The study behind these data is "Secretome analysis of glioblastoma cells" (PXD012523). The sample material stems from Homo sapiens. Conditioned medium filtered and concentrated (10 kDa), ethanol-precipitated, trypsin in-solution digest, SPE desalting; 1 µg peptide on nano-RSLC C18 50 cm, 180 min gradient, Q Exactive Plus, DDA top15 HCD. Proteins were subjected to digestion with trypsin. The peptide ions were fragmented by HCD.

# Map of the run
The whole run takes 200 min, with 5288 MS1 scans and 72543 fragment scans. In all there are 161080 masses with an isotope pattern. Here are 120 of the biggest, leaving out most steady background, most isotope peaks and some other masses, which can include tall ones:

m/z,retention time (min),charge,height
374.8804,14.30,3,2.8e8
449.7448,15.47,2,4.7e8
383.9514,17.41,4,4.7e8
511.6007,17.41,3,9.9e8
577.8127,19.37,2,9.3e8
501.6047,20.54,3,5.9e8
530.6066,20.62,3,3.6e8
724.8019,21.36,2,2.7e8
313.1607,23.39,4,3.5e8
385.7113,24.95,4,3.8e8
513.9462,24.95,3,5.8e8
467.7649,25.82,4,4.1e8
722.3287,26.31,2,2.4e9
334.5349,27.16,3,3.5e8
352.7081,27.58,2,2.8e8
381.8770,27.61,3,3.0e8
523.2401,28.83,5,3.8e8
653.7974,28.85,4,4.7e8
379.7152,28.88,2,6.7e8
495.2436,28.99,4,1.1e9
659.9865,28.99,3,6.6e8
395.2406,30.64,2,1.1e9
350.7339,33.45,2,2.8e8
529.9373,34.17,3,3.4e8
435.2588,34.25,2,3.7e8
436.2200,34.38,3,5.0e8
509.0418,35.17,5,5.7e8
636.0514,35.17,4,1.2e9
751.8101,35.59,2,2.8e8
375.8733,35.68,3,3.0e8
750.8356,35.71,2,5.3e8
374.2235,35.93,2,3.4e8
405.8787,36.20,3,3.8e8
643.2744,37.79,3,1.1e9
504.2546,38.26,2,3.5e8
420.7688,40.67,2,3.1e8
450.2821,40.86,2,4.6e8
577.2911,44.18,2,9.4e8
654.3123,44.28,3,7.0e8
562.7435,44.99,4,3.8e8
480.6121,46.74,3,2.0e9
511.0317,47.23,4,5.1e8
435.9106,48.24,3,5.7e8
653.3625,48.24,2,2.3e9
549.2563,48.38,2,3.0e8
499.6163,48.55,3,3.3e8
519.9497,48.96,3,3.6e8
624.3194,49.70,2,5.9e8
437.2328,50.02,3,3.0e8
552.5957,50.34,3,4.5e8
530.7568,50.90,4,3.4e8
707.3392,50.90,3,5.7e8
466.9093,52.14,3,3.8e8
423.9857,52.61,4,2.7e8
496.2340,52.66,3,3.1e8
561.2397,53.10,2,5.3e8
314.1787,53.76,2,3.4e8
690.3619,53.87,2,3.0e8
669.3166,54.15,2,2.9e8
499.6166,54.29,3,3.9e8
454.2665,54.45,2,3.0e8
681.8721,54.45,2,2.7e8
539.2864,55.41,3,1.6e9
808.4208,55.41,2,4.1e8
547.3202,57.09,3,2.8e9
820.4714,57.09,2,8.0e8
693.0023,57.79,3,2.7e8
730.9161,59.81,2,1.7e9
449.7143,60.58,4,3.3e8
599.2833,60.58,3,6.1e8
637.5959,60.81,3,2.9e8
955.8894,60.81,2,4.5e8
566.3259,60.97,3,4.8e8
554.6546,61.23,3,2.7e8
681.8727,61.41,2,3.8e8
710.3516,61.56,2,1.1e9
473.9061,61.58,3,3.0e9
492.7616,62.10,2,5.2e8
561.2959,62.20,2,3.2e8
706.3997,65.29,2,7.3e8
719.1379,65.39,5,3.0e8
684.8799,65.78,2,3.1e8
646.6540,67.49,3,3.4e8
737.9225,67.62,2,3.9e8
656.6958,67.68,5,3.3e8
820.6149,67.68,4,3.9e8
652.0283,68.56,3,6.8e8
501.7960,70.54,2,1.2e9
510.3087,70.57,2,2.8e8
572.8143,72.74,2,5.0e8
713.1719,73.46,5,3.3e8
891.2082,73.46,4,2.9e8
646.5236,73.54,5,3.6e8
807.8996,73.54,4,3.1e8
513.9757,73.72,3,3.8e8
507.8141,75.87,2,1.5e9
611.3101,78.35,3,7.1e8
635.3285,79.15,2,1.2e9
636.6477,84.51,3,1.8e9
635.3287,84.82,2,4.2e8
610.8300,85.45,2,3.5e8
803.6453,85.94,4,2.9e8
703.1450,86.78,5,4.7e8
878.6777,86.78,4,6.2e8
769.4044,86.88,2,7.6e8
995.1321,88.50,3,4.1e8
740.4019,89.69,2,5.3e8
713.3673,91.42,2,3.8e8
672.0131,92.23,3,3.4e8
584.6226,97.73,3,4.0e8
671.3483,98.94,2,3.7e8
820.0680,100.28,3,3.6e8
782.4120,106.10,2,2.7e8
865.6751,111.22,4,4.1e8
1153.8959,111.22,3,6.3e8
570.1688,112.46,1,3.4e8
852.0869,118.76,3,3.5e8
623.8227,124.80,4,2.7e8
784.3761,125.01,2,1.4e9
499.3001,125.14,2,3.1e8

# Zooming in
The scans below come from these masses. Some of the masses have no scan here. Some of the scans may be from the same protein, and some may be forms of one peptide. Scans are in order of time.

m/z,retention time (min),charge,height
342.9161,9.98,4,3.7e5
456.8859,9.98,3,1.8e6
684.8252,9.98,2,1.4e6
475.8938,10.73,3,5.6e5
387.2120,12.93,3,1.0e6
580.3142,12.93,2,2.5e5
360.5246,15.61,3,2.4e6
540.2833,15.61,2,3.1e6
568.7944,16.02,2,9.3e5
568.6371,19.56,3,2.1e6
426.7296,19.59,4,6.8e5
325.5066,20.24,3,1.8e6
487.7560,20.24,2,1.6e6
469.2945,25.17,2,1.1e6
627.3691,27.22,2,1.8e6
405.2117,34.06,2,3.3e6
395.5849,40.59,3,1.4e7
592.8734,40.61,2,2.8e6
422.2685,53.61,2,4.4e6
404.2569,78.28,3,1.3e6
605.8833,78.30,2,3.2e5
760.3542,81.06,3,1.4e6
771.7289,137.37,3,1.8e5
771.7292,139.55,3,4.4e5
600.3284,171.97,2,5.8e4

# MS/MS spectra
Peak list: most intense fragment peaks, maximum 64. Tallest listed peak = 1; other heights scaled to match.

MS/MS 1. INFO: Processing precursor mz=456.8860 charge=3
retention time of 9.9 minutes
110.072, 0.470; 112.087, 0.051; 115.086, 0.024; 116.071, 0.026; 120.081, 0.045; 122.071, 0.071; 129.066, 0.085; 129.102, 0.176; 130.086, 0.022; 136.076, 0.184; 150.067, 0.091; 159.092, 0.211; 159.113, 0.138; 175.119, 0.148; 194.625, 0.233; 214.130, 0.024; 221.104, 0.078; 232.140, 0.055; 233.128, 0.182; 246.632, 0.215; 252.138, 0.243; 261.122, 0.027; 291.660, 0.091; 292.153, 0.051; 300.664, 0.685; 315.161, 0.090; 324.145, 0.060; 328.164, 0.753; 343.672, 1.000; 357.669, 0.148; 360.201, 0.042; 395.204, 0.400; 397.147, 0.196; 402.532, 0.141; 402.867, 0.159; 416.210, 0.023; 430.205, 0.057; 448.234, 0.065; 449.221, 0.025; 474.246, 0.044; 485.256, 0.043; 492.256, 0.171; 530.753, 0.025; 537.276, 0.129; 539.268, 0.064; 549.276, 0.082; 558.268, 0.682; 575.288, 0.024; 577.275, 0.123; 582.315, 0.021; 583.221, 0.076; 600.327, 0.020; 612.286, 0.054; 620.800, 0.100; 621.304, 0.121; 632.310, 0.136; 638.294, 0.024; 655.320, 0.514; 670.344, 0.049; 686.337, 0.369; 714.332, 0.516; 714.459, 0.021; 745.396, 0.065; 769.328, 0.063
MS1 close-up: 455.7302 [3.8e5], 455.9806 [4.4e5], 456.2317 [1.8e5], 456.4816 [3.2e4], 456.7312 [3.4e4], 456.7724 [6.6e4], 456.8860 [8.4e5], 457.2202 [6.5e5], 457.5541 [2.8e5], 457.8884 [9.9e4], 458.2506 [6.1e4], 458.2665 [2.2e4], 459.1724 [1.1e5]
Interpreted peaks: y3 at 395.204; y4 at 558.268; y5 at 655.320; y5²⁺ at 328.164; y8²⁺ at 539.268; y9²⁺ at 620.800; b2 at 129.066; b4 at 448.234; b5 at 577.275; b6 at 714.332; b6²⁺ at 357.669; y5-NH3 at 638.294; y8-NH3²⁺ at 530.753; y9-NH3²⁺ at 612.286; a5 at 549.276; a6 at 686.337; internal GR at 214.130; internal PY-CO at 233.128; internal PY at 261.122; internal PYGR at 474.246; H immonium at 110.072; R-NH3 immonium at 112.087; Y immonium at 136.076; y9²⁺ 13C at 621.304
ID: GAYREHPYGRY
Probability correct: 0.99

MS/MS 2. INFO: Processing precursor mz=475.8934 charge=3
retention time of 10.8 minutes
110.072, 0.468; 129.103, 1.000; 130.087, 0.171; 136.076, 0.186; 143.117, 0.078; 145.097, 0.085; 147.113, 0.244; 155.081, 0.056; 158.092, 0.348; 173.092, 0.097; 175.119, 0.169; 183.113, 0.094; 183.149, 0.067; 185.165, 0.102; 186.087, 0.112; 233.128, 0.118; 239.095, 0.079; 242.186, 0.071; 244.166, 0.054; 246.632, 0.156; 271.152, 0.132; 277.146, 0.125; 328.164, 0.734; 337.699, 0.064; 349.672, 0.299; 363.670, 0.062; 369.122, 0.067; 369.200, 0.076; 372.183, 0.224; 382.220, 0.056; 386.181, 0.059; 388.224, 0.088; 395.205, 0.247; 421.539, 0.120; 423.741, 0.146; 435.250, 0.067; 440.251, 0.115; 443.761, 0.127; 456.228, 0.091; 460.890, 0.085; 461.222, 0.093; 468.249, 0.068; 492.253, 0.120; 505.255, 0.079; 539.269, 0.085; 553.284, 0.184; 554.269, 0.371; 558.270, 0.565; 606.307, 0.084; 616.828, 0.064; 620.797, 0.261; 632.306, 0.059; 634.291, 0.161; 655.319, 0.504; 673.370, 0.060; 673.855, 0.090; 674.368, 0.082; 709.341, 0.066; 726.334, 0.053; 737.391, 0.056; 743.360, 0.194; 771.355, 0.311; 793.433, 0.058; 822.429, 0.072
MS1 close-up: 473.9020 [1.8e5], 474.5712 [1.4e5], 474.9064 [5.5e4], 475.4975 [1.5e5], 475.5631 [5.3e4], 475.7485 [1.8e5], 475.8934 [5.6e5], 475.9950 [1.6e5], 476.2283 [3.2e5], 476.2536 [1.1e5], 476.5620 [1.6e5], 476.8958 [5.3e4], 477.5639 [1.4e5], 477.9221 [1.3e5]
Against scan 1, the neutral mass is about 57.02 Da heavier. Shared peaks include that scan's y3, y4, y5, y5²⁺, y8²⁺ and y9²⁺. Moved by the same mass, divided by the ion's charge: that scan's b2 to 186.087, b4 to 505.255, b5 to 634.291, b6 to 771.355, b6²⁺ to 386.181.
Interpreted peaks: y3 at 395.205; y4 at 558.270; y5 at 655.319; y5²⁺ at 328.164; y7²⁺ at 461.222; y8²⁺ at 539.269; y9²⁺ at 620.797; b2 at 186.087; b4 at 505.255; b5 at 634.291; b6 at 771.355; b6²⁺ at 386.181; a2 at 158.092; a6 at 743.360; H immonium at 110.072; Y immonium at 136.076
ID: [Carbamidomethyl]-GAYREHPYGRY
Probability correct: 0.70

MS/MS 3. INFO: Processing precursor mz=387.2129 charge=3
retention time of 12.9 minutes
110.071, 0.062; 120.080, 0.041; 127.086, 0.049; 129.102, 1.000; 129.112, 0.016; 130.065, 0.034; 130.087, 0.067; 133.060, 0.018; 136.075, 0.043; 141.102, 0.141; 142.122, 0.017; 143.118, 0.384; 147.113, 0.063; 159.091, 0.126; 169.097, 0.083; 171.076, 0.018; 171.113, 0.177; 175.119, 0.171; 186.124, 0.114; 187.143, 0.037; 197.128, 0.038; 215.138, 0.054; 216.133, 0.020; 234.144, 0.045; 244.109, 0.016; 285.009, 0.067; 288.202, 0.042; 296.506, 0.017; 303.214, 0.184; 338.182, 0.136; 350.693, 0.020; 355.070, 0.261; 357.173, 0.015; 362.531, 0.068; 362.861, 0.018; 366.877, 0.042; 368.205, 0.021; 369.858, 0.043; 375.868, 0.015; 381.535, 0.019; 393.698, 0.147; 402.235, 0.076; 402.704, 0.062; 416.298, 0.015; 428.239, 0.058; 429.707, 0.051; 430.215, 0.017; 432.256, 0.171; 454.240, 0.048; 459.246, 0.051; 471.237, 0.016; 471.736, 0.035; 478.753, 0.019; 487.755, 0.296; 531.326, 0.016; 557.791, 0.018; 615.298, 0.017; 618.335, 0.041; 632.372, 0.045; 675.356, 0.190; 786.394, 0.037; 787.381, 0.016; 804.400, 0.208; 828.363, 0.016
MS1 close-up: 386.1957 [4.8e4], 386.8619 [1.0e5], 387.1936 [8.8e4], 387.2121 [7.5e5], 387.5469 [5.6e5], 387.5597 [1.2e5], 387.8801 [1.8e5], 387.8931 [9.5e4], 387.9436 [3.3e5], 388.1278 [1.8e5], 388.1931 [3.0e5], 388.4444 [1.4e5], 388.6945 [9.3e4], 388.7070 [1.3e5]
Interpreted peaks: y1 at 175.119; y2 at 303.214; y3 at 432.256; y4 at 618.335; y5 at 675.356; y5²⁺ at 338.182; y6 at 804.400; y6²⁺ at 402.704; y7²⁺ at 459.246; y8²⁺ at 487.755; y9³⁺ at 368.205; b2 at 186.124; y6-H2O at 786.394; y6-H2O²⁺ at 393.698; y8-H2O²⁺ at 478.753; b2-NH3 at 169.097; precursor-NH3³⁺ at 381.535; W immonium at 159.091
ID: GKGLEGWEKR
Probability correct: 0.99

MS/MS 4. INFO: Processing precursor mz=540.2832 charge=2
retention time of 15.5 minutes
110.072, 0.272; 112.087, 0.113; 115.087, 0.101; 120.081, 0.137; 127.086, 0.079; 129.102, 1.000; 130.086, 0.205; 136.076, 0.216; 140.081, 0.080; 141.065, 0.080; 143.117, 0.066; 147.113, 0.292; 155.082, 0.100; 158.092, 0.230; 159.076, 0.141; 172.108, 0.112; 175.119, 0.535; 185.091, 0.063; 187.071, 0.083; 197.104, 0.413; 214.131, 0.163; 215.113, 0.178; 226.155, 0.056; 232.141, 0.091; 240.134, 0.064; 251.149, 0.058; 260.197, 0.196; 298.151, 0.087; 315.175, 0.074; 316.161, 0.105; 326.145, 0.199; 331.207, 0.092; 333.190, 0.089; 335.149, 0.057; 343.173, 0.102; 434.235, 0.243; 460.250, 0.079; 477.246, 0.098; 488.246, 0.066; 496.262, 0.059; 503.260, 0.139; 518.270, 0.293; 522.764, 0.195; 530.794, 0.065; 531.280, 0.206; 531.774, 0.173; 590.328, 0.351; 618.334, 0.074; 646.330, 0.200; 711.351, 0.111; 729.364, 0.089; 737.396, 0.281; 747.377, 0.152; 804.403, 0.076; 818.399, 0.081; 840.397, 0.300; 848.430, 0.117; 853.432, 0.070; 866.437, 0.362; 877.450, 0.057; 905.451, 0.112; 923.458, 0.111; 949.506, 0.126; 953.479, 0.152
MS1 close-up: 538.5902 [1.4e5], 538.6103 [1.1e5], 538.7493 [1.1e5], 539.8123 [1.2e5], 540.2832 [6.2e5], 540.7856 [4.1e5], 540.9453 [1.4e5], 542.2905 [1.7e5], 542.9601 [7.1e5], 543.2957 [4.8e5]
Interpreted peaks: y1 at 175.119; y2 at 232.141; y3 at 333.190; y4 at 434.235; y6 at 590.328; y7 at 737.396; y8 at 866.437; b2 at 214.131; b3 at 343.173; b6 at 646.330; b7 at 747.377; b8 at 848.430; b9 at 905.451; y1-NH3 at 158.092; y2-NH3 at 215.113; y3-NH3 at 316.161; y9-NH3²⁺ at 503.260; b2-NH3 at 197.104; b3-NH3 at 326.145; b7-H2O at 729.364; a3 at 315.175; a6 at 618.334; a9 at 877.450; precursor-H2O²⁺ at 531.280; precursor-NH3²⁺ at 531.774; internal TG-H2O at 141.065; internal TG at 159.076; R-NH3 immonium at 112.087; F immonium at 120.081
ID: GREFGVTTGR
Probability correct: 0.99

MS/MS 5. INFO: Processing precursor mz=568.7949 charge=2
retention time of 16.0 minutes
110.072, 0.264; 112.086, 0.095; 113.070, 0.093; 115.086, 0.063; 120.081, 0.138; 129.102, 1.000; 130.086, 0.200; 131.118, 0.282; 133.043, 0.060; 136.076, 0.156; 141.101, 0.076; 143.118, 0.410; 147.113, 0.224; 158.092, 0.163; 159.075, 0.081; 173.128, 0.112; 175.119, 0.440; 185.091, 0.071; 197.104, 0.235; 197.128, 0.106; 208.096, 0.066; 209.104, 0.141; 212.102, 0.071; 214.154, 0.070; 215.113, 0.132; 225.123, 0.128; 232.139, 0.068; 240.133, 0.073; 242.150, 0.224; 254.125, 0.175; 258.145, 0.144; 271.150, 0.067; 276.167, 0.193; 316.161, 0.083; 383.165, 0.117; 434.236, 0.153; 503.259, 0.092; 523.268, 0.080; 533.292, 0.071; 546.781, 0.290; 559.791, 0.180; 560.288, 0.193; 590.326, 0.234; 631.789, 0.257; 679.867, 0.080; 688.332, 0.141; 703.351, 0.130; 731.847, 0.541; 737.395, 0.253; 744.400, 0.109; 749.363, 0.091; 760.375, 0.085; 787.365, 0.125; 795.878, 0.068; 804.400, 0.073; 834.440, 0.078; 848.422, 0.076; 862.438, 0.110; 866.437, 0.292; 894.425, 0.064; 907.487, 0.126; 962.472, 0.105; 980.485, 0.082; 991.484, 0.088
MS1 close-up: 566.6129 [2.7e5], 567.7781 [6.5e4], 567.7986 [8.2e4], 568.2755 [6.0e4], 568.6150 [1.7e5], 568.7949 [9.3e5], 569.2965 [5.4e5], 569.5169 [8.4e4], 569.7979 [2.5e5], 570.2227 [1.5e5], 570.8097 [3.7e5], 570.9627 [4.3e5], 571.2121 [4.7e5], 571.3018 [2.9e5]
Against scan 4, this peptide measures about 57.02 Da heavier. Recurring here: scan 4's y1, y2, y4, y6, y7 and y8. Shifted by that mass: scan 4's b2 to 271.150, b6 to 703.351, b7 to 804.400, b9 to 962.472.
Interpreted peaks: y1 at 175.119; y2 at 232.139; y4 at 434.236; y6 at 590.326; y7 at 737.395; y8 at 866.437; b2 at 271.150; b6 at 703.351; b7 at 804.400; b9 at 962.472; y1-NH3 at 158.092; y2-NH3 at 215.113; y3-NH3 at 316.161; y8-H2O at 848.422; y9-NH3²⁺ at 503.259; b2-NH3 at 254.125; b3-NH3 at 383.165; precursor-H2O²⁺ at 559.791; internal GVT-H2O at 240.133; internal GVT at 258.145; R-NH3 immonium at 112.086; F immonium at 120.081; precursor-H2O²⁺ 13C at 560.288
ID: [Carbamidomethyl]-GREFGVTTGR
Probability correct: 0.70

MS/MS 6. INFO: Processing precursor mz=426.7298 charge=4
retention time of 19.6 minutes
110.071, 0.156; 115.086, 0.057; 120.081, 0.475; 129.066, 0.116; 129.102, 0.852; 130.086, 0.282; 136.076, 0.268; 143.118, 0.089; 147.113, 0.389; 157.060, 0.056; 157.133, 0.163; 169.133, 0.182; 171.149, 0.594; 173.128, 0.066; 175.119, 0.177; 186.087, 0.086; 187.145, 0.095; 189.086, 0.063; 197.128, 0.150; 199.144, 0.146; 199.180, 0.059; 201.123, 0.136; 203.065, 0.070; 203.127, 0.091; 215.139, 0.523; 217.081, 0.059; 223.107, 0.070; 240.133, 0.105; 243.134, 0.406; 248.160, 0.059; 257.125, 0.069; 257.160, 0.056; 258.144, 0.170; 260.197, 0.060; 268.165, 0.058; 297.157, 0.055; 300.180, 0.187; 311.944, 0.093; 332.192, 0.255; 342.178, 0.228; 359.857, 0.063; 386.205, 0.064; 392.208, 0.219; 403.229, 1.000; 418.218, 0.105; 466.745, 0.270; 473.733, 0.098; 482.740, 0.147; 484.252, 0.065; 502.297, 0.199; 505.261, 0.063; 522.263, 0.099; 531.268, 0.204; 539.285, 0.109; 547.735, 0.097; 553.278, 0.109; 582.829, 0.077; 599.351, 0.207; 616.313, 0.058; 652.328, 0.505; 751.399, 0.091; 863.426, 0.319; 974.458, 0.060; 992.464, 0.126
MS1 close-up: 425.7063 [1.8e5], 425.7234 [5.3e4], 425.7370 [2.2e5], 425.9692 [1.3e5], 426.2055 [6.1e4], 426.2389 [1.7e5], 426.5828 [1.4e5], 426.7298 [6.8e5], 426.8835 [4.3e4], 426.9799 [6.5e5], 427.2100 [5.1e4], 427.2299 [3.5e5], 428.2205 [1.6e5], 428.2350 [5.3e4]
Interpreted peaks: y1 at 147.113; y3 at 332.192; y4 at 403.229; y5 at 502.297; y6 at 599.351; y6²⁺ at 300.180; y9²⁺ at 466.745; b2 at 243.134; b7³⁺ at 258.144; b10²⁺ at 553.278; y1-H2O at 129.102; y1-NH3 at 130.086; y2-H2O at 257.160; y4-NH3 at 386.205; a2 at 215.139; internal AGQ at 257.125; internal PVA at 268.165; F immonium at 120.081
ID: IESEKGKDAFPVAGQK
Probability correct: 0.90

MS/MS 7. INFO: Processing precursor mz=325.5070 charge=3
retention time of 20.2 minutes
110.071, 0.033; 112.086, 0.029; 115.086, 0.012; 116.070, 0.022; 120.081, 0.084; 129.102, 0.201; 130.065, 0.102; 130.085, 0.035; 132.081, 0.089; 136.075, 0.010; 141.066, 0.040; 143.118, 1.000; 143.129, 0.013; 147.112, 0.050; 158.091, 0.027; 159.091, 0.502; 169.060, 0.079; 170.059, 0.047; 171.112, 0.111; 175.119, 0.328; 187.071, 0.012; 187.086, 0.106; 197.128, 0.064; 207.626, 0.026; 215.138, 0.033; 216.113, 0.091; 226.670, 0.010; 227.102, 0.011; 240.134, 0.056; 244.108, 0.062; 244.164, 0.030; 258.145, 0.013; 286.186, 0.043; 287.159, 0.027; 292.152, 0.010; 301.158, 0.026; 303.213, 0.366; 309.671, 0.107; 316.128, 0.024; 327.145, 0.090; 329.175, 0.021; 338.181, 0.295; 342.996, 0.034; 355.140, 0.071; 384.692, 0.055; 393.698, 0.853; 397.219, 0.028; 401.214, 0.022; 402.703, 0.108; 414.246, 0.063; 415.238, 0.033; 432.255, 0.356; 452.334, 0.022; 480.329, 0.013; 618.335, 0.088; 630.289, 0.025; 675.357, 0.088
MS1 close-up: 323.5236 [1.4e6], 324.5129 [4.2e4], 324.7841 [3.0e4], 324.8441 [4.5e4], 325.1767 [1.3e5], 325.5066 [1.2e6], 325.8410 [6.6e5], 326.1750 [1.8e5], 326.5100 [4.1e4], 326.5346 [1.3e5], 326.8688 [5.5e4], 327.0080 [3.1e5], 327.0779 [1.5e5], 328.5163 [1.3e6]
Compared with scan 3, this peptide measures about 185.12 Da lighter. The peaks in common include that scan's y1, y2, y3, y4, y5, y5²⁺ and y6²⁺.
Interpreted peaks: y1 at 175.119; y2 at 303.213; y3 at 432.255; y4 at 618.335; y4²⁺ at 309.671; y5 at 675.357; y5²⁺ at 338.181; y6²⁺ at 402.703; b2 at 171.112; y1-NH3 at 158.091; y2-NH3 at 286.186; y3-H2O at 414.246; y3-H2O²⁺ at 207.626; y4-NH3²⁺ at 301.158; y5-H2O²⁺ at 329.175; y6-H2O²⁺ at 393.698; a2 at 143.118; internal EG-H2O at 169.060; internal EG at 187.071; internal GW-CO at 216.113; internal EK-H2O at 240.134; internal GW at 244.108; internal EK at 258.145; internal WE at 316.128; R-NH3 immonium at 112.086; W immonium at 159.091
ID: GLEGWEKR
Probability correct: 0.99

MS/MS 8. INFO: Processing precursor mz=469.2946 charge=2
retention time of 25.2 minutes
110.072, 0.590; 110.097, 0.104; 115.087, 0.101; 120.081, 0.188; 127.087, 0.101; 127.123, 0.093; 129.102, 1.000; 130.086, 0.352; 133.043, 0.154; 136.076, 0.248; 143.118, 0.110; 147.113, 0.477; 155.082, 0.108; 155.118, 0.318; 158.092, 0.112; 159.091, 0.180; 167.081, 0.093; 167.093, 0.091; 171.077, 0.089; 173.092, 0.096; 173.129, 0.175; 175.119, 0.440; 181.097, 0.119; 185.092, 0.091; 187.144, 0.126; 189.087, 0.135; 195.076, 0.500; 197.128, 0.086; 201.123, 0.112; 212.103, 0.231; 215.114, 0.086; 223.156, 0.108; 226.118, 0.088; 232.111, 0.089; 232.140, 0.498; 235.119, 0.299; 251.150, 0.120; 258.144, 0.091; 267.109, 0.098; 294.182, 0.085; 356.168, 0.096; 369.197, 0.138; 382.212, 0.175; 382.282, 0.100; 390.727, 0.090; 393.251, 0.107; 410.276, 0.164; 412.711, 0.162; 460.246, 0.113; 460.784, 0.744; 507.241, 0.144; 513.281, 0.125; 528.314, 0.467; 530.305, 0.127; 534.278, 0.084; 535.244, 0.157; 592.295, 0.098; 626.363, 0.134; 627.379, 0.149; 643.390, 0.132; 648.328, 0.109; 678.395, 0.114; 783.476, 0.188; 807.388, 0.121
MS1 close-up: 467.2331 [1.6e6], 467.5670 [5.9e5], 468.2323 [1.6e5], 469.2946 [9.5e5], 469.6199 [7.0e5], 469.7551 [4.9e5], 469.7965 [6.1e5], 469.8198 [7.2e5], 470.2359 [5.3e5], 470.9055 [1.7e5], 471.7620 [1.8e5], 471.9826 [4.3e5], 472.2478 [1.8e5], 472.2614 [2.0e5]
Interpreted peaks: y1 at 147.113; y6 at 528.314; y7 at 627.379; y9 at 783.476; b1 at 155.118; b4 at 410.276; b8 at 678.395; y1-H2O at 129.102; y1-NH3 at 130.086; b3-NH3 at 294.182; b4-NH3 at 393.251; a1 at 127.123; a4 at 382.282; precursor-NH3²⁺ at 460.784; internal PGG at 212.103; internal PGGGL at 382.212
ID: [Delta:H(2)C(2)]-KGVVPGGGLK
Probability correct: 0.90

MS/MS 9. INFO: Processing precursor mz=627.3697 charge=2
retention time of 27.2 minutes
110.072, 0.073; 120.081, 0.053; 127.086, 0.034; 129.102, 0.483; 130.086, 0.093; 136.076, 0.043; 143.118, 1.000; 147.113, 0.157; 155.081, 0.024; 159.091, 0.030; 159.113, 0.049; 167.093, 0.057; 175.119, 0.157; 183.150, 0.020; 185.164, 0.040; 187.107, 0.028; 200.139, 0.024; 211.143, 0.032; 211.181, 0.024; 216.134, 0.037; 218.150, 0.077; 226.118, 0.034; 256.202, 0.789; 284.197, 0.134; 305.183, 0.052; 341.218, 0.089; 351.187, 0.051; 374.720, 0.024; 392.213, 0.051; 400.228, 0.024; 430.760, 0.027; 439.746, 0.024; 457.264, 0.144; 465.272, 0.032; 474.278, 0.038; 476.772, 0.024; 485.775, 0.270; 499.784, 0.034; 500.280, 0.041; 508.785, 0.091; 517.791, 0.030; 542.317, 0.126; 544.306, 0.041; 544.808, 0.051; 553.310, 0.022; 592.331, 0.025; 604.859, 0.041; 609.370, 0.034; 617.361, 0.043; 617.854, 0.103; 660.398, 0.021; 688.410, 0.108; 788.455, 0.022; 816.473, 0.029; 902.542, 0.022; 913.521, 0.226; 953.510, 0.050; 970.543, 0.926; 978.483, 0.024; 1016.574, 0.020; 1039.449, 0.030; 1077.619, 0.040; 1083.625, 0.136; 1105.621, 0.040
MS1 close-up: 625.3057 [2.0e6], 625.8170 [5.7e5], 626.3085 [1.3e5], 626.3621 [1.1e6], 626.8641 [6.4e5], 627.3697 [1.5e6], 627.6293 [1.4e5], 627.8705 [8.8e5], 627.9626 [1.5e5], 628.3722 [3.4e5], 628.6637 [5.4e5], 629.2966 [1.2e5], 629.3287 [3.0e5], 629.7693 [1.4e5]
Interpreted peaks: y1 at 175.119; y6 at 688.410; y7 at 816.473; y8 at 913.521; y8²⁺ at 457.264; y9 at 970.543; y9²⁺ at 485.775; y10 at 1083.625; y10²⁺ at 542.317; b2 at 284.197; b3 at 341.218; y7-NH3²⁺ at 400.228; y9-NH3 at 953.510; y9-H2O²⁺ at 476.772; a1 at 143.118; a2 at 256.202; internal GP-CO at 127.086; internal GP at 155.081; internal PQ at 226.118
ID: [Carbamidomethyl]-ILGPQGNTIKR
Probability correct: 0.80

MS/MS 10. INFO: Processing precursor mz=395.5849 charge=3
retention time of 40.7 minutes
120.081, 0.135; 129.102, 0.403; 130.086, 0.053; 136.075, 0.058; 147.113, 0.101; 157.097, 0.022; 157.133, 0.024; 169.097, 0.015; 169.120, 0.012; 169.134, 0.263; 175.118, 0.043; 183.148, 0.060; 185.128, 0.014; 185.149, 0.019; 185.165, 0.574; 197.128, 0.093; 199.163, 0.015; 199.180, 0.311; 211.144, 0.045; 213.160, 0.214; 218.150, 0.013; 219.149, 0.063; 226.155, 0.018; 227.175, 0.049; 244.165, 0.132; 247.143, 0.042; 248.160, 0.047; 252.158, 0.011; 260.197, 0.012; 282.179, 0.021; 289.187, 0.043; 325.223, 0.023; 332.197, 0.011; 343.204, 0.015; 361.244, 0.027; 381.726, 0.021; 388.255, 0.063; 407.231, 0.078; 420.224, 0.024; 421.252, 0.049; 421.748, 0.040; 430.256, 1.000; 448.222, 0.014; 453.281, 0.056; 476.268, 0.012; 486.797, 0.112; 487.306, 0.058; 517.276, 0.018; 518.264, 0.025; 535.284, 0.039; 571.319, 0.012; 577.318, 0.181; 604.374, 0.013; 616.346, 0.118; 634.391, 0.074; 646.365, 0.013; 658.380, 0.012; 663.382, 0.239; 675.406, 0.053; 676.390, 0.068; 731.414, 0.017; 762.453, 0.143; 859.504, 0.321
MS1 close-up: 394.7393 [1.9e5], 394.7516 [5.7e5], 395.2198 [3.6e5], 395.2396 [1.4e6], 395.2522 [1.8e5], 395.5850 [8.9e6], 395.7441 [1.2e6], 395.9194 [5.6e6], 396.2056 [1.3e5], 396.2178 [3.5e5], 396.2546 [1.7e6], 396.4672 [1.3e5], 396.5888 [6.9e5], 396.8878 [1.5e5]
Interpreted peaks: y1 at 147.113; y2 at 244.165; y3 at 407.231; y4 at 535.284; y5 at 663.382; y5²⁺ at 332.197; y6 at 762.453; y6²⁺ at 381.726; y7 at 859.504; y7²⁺ at 430.256; y8²⁺ at 486.797; b2 at 213.160; y1-H2O at 129.102; y1-NH3 at 130.086; y2-H2O at 226.155; y4-H2O at 517.276; y4-NH3 at 518.264; a2 at 185.165; internal PV-CO at 169.134; internal IP-CO at 183.148; internal PV at 197.128; internal LI-CO at 199.180; internal IP at 211.144; internal LI at 227.175; internal PVK at 325.223; internal KQY at 420.224; internal PVKQ at 453.281; internal PVKQY at 616.346; Y immonium at 136.075
ID: VLIPVKQYPK
Probability correct: 0.99

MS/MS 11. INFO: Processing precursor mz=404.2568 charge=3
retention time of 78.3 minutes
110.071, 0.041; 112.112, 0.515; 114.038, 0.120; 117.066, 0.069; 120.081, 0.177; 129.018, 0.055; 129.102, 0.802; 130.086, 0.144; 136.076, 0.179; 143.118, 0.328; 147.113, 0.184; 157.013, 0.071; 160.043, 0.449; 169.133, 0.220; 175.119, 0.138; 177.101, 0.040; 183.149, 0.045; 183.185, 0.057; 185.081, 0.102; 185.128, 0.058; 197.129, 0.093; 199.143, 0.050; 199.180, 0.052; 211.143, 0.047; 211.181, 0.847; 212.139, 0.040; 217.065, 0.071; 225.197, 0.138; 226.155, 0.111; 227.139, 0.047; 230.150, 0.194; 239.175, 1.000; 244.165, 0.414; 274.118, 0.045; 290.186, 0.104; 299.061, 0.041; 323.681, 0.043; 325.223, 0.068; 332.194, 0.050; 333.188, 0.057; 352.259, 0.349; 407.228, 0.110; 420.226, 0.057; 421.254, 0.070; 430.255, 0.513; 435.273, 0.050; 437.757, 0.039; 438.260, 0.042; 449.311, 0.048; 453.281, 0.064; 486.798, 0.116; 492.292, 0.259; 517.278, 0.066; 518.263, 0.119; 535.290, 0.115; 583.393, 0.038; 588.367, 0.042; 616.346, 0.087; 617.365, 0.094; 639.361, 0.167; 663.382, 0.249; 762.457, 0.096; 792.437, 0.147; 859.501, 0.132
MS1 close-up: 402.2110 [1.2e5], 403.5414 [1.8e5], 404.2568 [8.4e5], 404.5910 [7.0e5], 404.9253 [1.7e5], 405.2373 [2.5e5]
Relative to scan 10, the neutral mass is about 26.02 Da heavier. Recurring here: scan 10's y3, y4, y5, y5²⁺, y6, y7, y7²⁺ and y8²⁺. Shifted by that mass: that scan's b2 to 239.175.
Interpreted peaks: y1 at 147.113; y2 at 244.165; y3 at 407.228; y4 at 535.290; y5 at 663.382; y5²⁺ at 332.194; y6 at 762.457; y7 at 859.501; y7²⁺ at 430.255; y8²⁺ at 486.798; b2 at 239.175; b3 at 352.259; b4 at 449.311; y1-H2O at 129.102; y1-NH3 at 130.086; y2-H2O at 226.155; y2-NH3 at 227.139; y4-H2O at 517.278; y4-NH3 at 518.263; y5-NH3²⁺ at 323.681; a2 at 211.181; internal PV-CO at 169.133; internal IP-CO at 183.149; internal PV at 197.129; internal IP at 211.143; internal PVK at 325.223; internal KQY at 420.226; internal PVKQ at 453.281; internal PVKQY at 616.346; Y immonium at 136.076
ID: [Delta:H(2)C(2)]-VLIPVKQYPK
Probability correct: 0.85

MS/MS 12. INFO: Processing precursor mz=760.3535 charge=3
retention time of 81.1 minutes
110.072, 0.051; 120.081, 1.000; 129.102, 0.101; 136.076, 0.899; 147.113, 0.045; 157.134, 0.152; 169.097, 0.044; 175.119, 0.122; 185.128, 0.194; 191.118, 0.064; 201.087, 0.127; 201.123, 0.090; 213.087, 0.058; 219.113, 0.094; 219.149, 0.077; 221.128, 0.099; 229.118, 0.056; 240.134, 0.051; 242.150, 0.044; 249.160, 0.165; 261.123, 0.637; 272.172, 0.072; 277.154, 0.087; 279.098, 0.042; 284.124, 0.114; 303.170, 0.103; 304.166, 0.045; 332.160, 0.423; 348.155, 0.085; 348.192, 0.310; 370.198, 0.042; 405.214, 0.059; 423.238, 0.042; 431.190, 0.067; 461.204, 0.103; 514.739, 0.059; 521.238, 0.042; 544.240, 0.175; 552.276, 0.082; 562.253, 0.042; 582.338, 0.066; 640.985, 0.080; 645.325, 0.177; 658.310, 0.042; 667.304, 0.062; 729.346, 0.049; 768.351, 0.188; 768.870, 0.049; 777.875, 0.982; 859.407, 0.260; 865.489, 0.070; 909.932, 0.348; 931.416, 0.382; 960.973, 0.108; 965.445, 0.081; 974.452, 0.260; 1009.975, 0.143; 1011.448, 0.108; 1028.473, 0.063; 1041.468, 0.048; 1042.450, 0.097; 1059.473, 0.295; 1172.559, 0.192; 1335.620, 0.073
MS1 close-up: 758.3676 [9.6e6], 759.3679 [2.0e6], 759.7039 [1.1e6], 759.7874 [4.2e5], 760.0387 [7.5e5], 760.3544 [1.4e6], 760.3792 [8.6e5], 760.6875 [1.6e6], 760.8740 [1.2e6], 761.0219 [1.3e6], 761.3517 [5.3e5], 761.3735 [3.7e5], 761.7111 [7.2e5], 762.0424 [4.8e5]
Interpreted peaks: y1 at 175.119; y2 at 272.172; y5 at 645.325; y8 at 931.416; y9 at 1028.473; y9²⁺ at 514.739; y12²⁺ at 658.310; y14²⁺ at 729.346; y15²⁺ at 777.875; y16²⁺ at 859.407; y17²⁺ at 909.932; y18²⁺ at 974.452; y19²⁺ at 1009.975; b2 at 261.123; b3 at 332.160; b4 at 461.204; b5 at 562.253; y9-NH3 at 1011.448; y15-H2O²⁺ at 768.870; y18-H2O²⁺ at 965.445; b5-H2O at 544.240; a3 at 304.166; internal PA at 169.097; internal FA-CO at 191.118; internal AE at 201.087; internal SL at 201.123; internal FA at 219.113; internal PAA at 240.134; internal FAE at 348.155; F immonium at 120.081; Y immonium at 136.076
ID: [Acetyl]-AFAETYPAASSLPNGDC[Carbamidomethyl]GRPR
Probability correct: 0.99

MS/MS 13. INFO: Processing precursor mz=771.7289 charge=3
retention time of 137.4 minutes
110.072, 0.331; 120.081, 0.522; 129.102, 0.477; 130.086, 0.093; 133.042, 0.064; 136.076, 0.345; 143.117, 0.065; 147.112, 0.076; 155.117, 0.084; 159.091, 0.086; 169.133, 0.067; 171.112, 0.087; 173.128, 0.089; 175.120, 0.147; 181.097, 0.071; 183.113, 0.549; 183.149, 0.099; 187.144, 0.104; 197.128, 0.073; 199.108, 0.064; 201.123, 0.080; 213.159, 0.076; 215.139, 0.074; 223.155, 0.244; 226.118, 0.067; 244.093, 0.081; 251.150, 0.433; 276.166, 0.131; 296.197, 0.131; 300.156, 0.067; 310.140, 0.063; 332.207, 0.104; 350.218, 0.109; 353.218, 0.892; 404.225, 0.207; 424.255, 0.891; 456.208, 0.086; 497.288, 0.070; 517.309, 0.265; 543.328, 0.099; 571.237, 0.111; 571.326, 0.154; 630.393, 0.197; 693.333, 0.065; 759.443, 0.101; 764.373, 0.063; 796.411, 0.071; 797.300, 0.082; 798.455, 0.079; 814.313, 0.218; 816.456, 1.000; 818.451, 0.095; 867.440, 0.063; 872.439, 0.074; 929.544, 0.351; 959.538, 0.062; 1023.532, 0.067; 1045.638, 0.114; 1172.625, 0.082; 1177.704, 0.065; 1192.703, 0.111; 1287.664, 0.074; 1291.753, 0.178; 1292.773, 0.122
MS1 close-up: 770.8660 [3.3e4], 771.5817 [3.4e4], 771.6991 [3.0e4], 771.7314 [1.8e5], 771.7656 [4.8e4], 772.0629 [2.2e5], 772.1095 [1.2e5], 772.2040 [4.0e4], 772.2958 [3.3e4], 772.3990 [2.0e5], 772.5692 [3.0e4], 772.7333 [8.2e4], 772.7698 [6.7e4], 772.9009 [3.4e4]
Interpreted peaks: y1 at 175.120; y2 at 276.166; y3 at 404.225; y4 at 517.309; y5 at 630.393; y6 at 759.443; y7 at 816.456; y8 at 929.544; y10 at 1172.625; y11 at 1287.664; b2 at 183.113; b3 at 296.197; b4 at 353.218; b5 at 424.255; b6 at 571.326; y7-H2O at 798.455; y13-NH3²⁺ at 764.373; a2 at 155.117; a6 at 543.328; internal GI-CO at 143.117; internal GI at 171.112; internal PT-H2O at 181.097; internal PT at 199.108; internal QD at 244.093; internal EIG at 300.156; internal PTEQ at 456.208; internal PTEQD at 571.237; F immonium at 120.081
ID: [Delta:H(2)C(2)]-VGIGAFPTEQDNEIGELLQTR
Probability correct: 0.90

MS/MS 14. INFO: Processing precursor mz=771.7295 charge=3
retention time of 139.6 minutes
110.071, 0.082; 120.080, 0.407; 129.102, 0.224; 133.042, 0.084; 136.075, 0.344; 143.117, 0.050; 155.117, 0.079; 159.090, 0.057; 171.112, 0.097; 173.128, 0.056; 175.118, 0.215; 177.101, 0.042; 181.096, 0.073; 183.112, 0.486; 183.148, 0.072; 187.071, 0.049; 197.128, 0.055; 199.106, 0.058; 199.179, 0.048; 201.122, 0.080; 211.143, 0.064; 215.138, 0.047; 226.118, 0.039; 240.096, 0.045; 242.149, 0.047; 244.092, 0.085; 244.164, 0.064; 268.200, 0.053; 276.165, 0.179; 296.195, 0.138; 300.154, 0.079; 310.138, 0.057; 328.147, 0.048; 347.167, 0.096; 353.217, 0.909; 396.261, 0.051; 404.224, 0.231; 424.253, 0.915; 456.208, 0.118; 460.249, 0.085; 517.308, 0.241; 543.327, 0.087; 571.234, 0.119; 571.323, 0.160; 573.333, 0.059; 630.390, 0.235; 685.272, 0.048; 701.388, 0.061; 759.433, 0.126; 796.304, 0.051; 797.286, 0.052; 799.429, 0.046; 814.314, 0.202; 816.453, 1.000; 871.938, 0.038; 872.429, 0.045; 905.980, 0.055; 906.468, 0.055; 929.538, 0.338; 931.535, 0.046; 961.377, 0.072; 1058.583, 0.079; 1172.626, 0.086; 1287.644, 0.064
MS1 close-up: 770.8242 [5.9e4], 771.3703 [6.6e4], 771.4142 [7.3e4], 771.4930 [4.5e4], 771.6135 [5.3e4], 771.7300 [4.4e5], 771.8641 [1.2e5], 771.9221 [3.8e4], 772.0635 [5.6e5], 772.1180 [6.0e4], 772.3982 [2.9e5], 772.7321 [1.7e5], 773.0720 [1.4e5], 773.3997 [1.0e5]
The same precursor as scan 13, but 2 min later. The peaks in common include that scan's y3, y4, y5, y6, y7, y8, y10 and y11.
Interpreted peaks: y1 at 175.118; y2 at 276.165; y3 at 404.224; y4 at 517.308; y5 at 630.390; y6 at 759.433; y7 at 816.453; y8 at 929.538; y9 at 1058.583; y10 at 1172.626; y11 at 1287.644; b2 at 183.112; b3 at 296.195; b4 at 353.217; b5 at 424.253; b6 at 571.323; y7-NH3 at 799.429; a2 at 155.117; a3 at 268.200; a5 at 396.261; a6 at 543.327; internal GI-CO at 143.117; internal GI at 171.112; internal PT-H2O at 181.096; internal GE at 187.071; internal PT at 199.106; internal LQ at 242.149; internal QD at 244.092; internal EIG at 300.154; internal PTE-H2O at 310.138; internal PTE at 328.147; internal PTEQ at 456.208; internal PTEQD at 571.234; internal PTEQDN at 685.272; F immonium at 120.080
ID: [Delta:H(2)C(2)]-VGIGAFPTEQDNEIGELLQTR
Probability correct: 0.90

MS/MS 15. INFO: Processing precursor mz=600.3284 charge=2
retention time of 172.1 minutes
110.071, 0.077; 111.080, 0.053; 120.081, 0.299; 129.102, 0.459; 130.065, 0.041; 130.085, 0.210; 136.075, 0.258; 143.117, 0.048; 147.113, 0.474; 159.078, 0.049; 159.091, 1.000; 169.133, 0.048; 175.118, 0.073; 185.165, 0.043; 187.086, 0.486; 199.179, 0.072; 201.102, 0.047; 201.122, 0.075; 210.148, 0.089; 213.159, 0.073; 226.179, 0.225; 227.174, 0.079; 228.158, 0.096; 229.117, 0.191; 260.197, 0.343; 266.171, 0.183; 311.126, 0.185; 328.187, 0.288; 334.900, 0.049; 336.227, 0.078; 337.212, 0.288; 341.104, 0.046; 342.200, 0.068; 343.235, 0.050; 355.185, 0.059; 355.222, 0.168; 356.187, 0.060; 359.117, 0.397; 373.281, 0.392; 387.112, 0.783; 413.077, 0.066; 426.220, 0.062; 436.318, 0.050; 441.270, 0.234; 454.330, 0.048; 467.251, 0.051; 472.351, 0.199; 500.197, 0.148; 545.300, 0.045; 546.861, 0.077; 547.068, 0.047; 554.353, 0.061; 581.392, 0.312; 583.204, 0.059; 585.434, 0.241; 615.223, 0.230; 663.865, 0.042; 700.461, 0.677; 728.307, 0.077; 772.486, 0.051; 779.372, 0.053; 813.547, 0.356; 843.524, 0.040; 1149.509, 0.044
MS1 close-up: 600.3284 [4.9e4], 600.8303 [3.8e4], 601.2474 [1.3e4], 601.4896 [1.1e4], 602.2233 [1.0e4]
Interpreted peaks: y1 at 147.113; y2 at 260.197; y3 at 373.281; y4 at 472.351; y5 at 585.434; y6 at 700.461; y7 at 813.547; b3 at 387.112; b4 at 500.197; b5 at 615.223; b6 at 728.307; y1-H2O at 129.102; y1-NH3 at 130.085; a3 at 359.117; internal LV-CO at 185.165; internal LL-CO at 199.179; internal LD-CO at 201.122; internal LV at 213.159; internal LL at 227.174; internal LD at 229.117; internal DLV at 328.187; internal LDL at 342.200; internal LDLV at 441.270; W immonium at 159.091
ID: C[Pyro-carbamidomethyl]GWLDLVLLK
Probability correct: 0.70

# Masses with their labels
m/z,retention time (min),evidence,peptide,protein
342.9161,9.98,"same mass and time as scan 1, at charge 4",GAYREHPYGRY,KHDRBS1
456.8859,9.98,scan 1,GAYREHPYGRY,KHDRBS1
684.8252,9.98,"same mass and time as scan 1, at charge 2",GAYREHPYGRY,KHDRBS1
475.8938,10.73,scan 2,[Carbamidomethyl]-GAYREHPYGRY (uncertain),"KHDRBS1, if the peptide is right"
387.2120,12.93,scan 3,GKGLEGWEKR,ADSS2
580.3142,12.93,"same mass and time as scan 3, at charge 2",GKGLEGWEKR,ADSS2
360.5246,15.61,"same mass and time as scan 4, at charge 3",GREFGVTTGR,ADSS2
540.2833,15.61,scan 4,GREFGVTTGR,ADSS2
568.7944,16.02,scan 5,[Carbamidomethyl]-GREFGVTTGR (uncertain),"ADSS2, if the peptide is right"
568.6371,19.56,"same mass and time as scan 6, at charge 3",IESEKGKDAFPVAGQK,RAD23B
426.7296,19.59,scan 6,IESEKGKDAFPVAGQK,RAD23B
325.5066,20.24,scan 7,GLEGWEKR,ADSS2
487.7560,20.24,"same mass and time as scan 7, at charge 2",GLEGWEKR,ADSS2
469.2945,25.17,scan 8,[Delta:H(2)C(2)]-KGVVPGGGLK,EIF3J
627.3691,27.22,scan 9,[Carbamidomethyl]-ILGPQGNTIKR (uncertain),"KHDRBS1, if the peptide is right"
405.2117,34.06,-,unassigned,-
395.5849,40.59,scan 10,VLIPVKQYPK,KHDRBS1 (or a close relative)
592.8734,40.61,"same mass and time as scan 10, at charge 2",VLIPVKQYPK,KHDRBS1 (or a close relative)
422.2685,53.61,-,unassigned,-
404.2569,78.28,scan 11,[Delta:H(2)C(2)]-VLIPVKQYPK,KHDRBS1 (or a close relative)
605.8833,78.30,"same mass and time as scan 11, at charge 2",[Delta:H(2)C(2)]-VLIPVKQYPK,KHDRBS1 (or a close relative)
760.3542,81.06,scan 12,[Acetyl]-AFAETYPAASSLPNGDC[Carbamidomethyl]GRPR,ADSS2
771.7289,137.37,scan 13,[Delta:H(2)C(2)]-VGIGAFPTEQDNEIGELLQTR,ADSS2
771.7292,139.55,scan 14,[Delta:H(2)C(2)]-VGIGAFPTEQDNEIGELLQTR,ADSS2
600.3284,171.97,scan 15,C[Pyro-carbamidomethyl]GWLDLVLLK (uncertain),"ADSS2, if the peptide is right"

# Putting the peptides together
- Scans 1, 10 and 11: 2 peptides of KH domain-containing, RNA-binding, signal transduction-associated protein 1 (KHDRBS1, Q07666). These scans cover residues 160-169 and 433-443 of its 443 residues. 1 of the peptides could also come from a close relative. Scans 2 and 9 may belong here too.
- Scans 3, 4, 7, 12, 13 and 14: 5 peptides of Adenylosuccinate synthetase isozyme 2 (ADSS2, P30520). These scans cover residues 2-22, 117-126 and 304-334 of its 456 residues. Scans 5 and 15 may belong here too.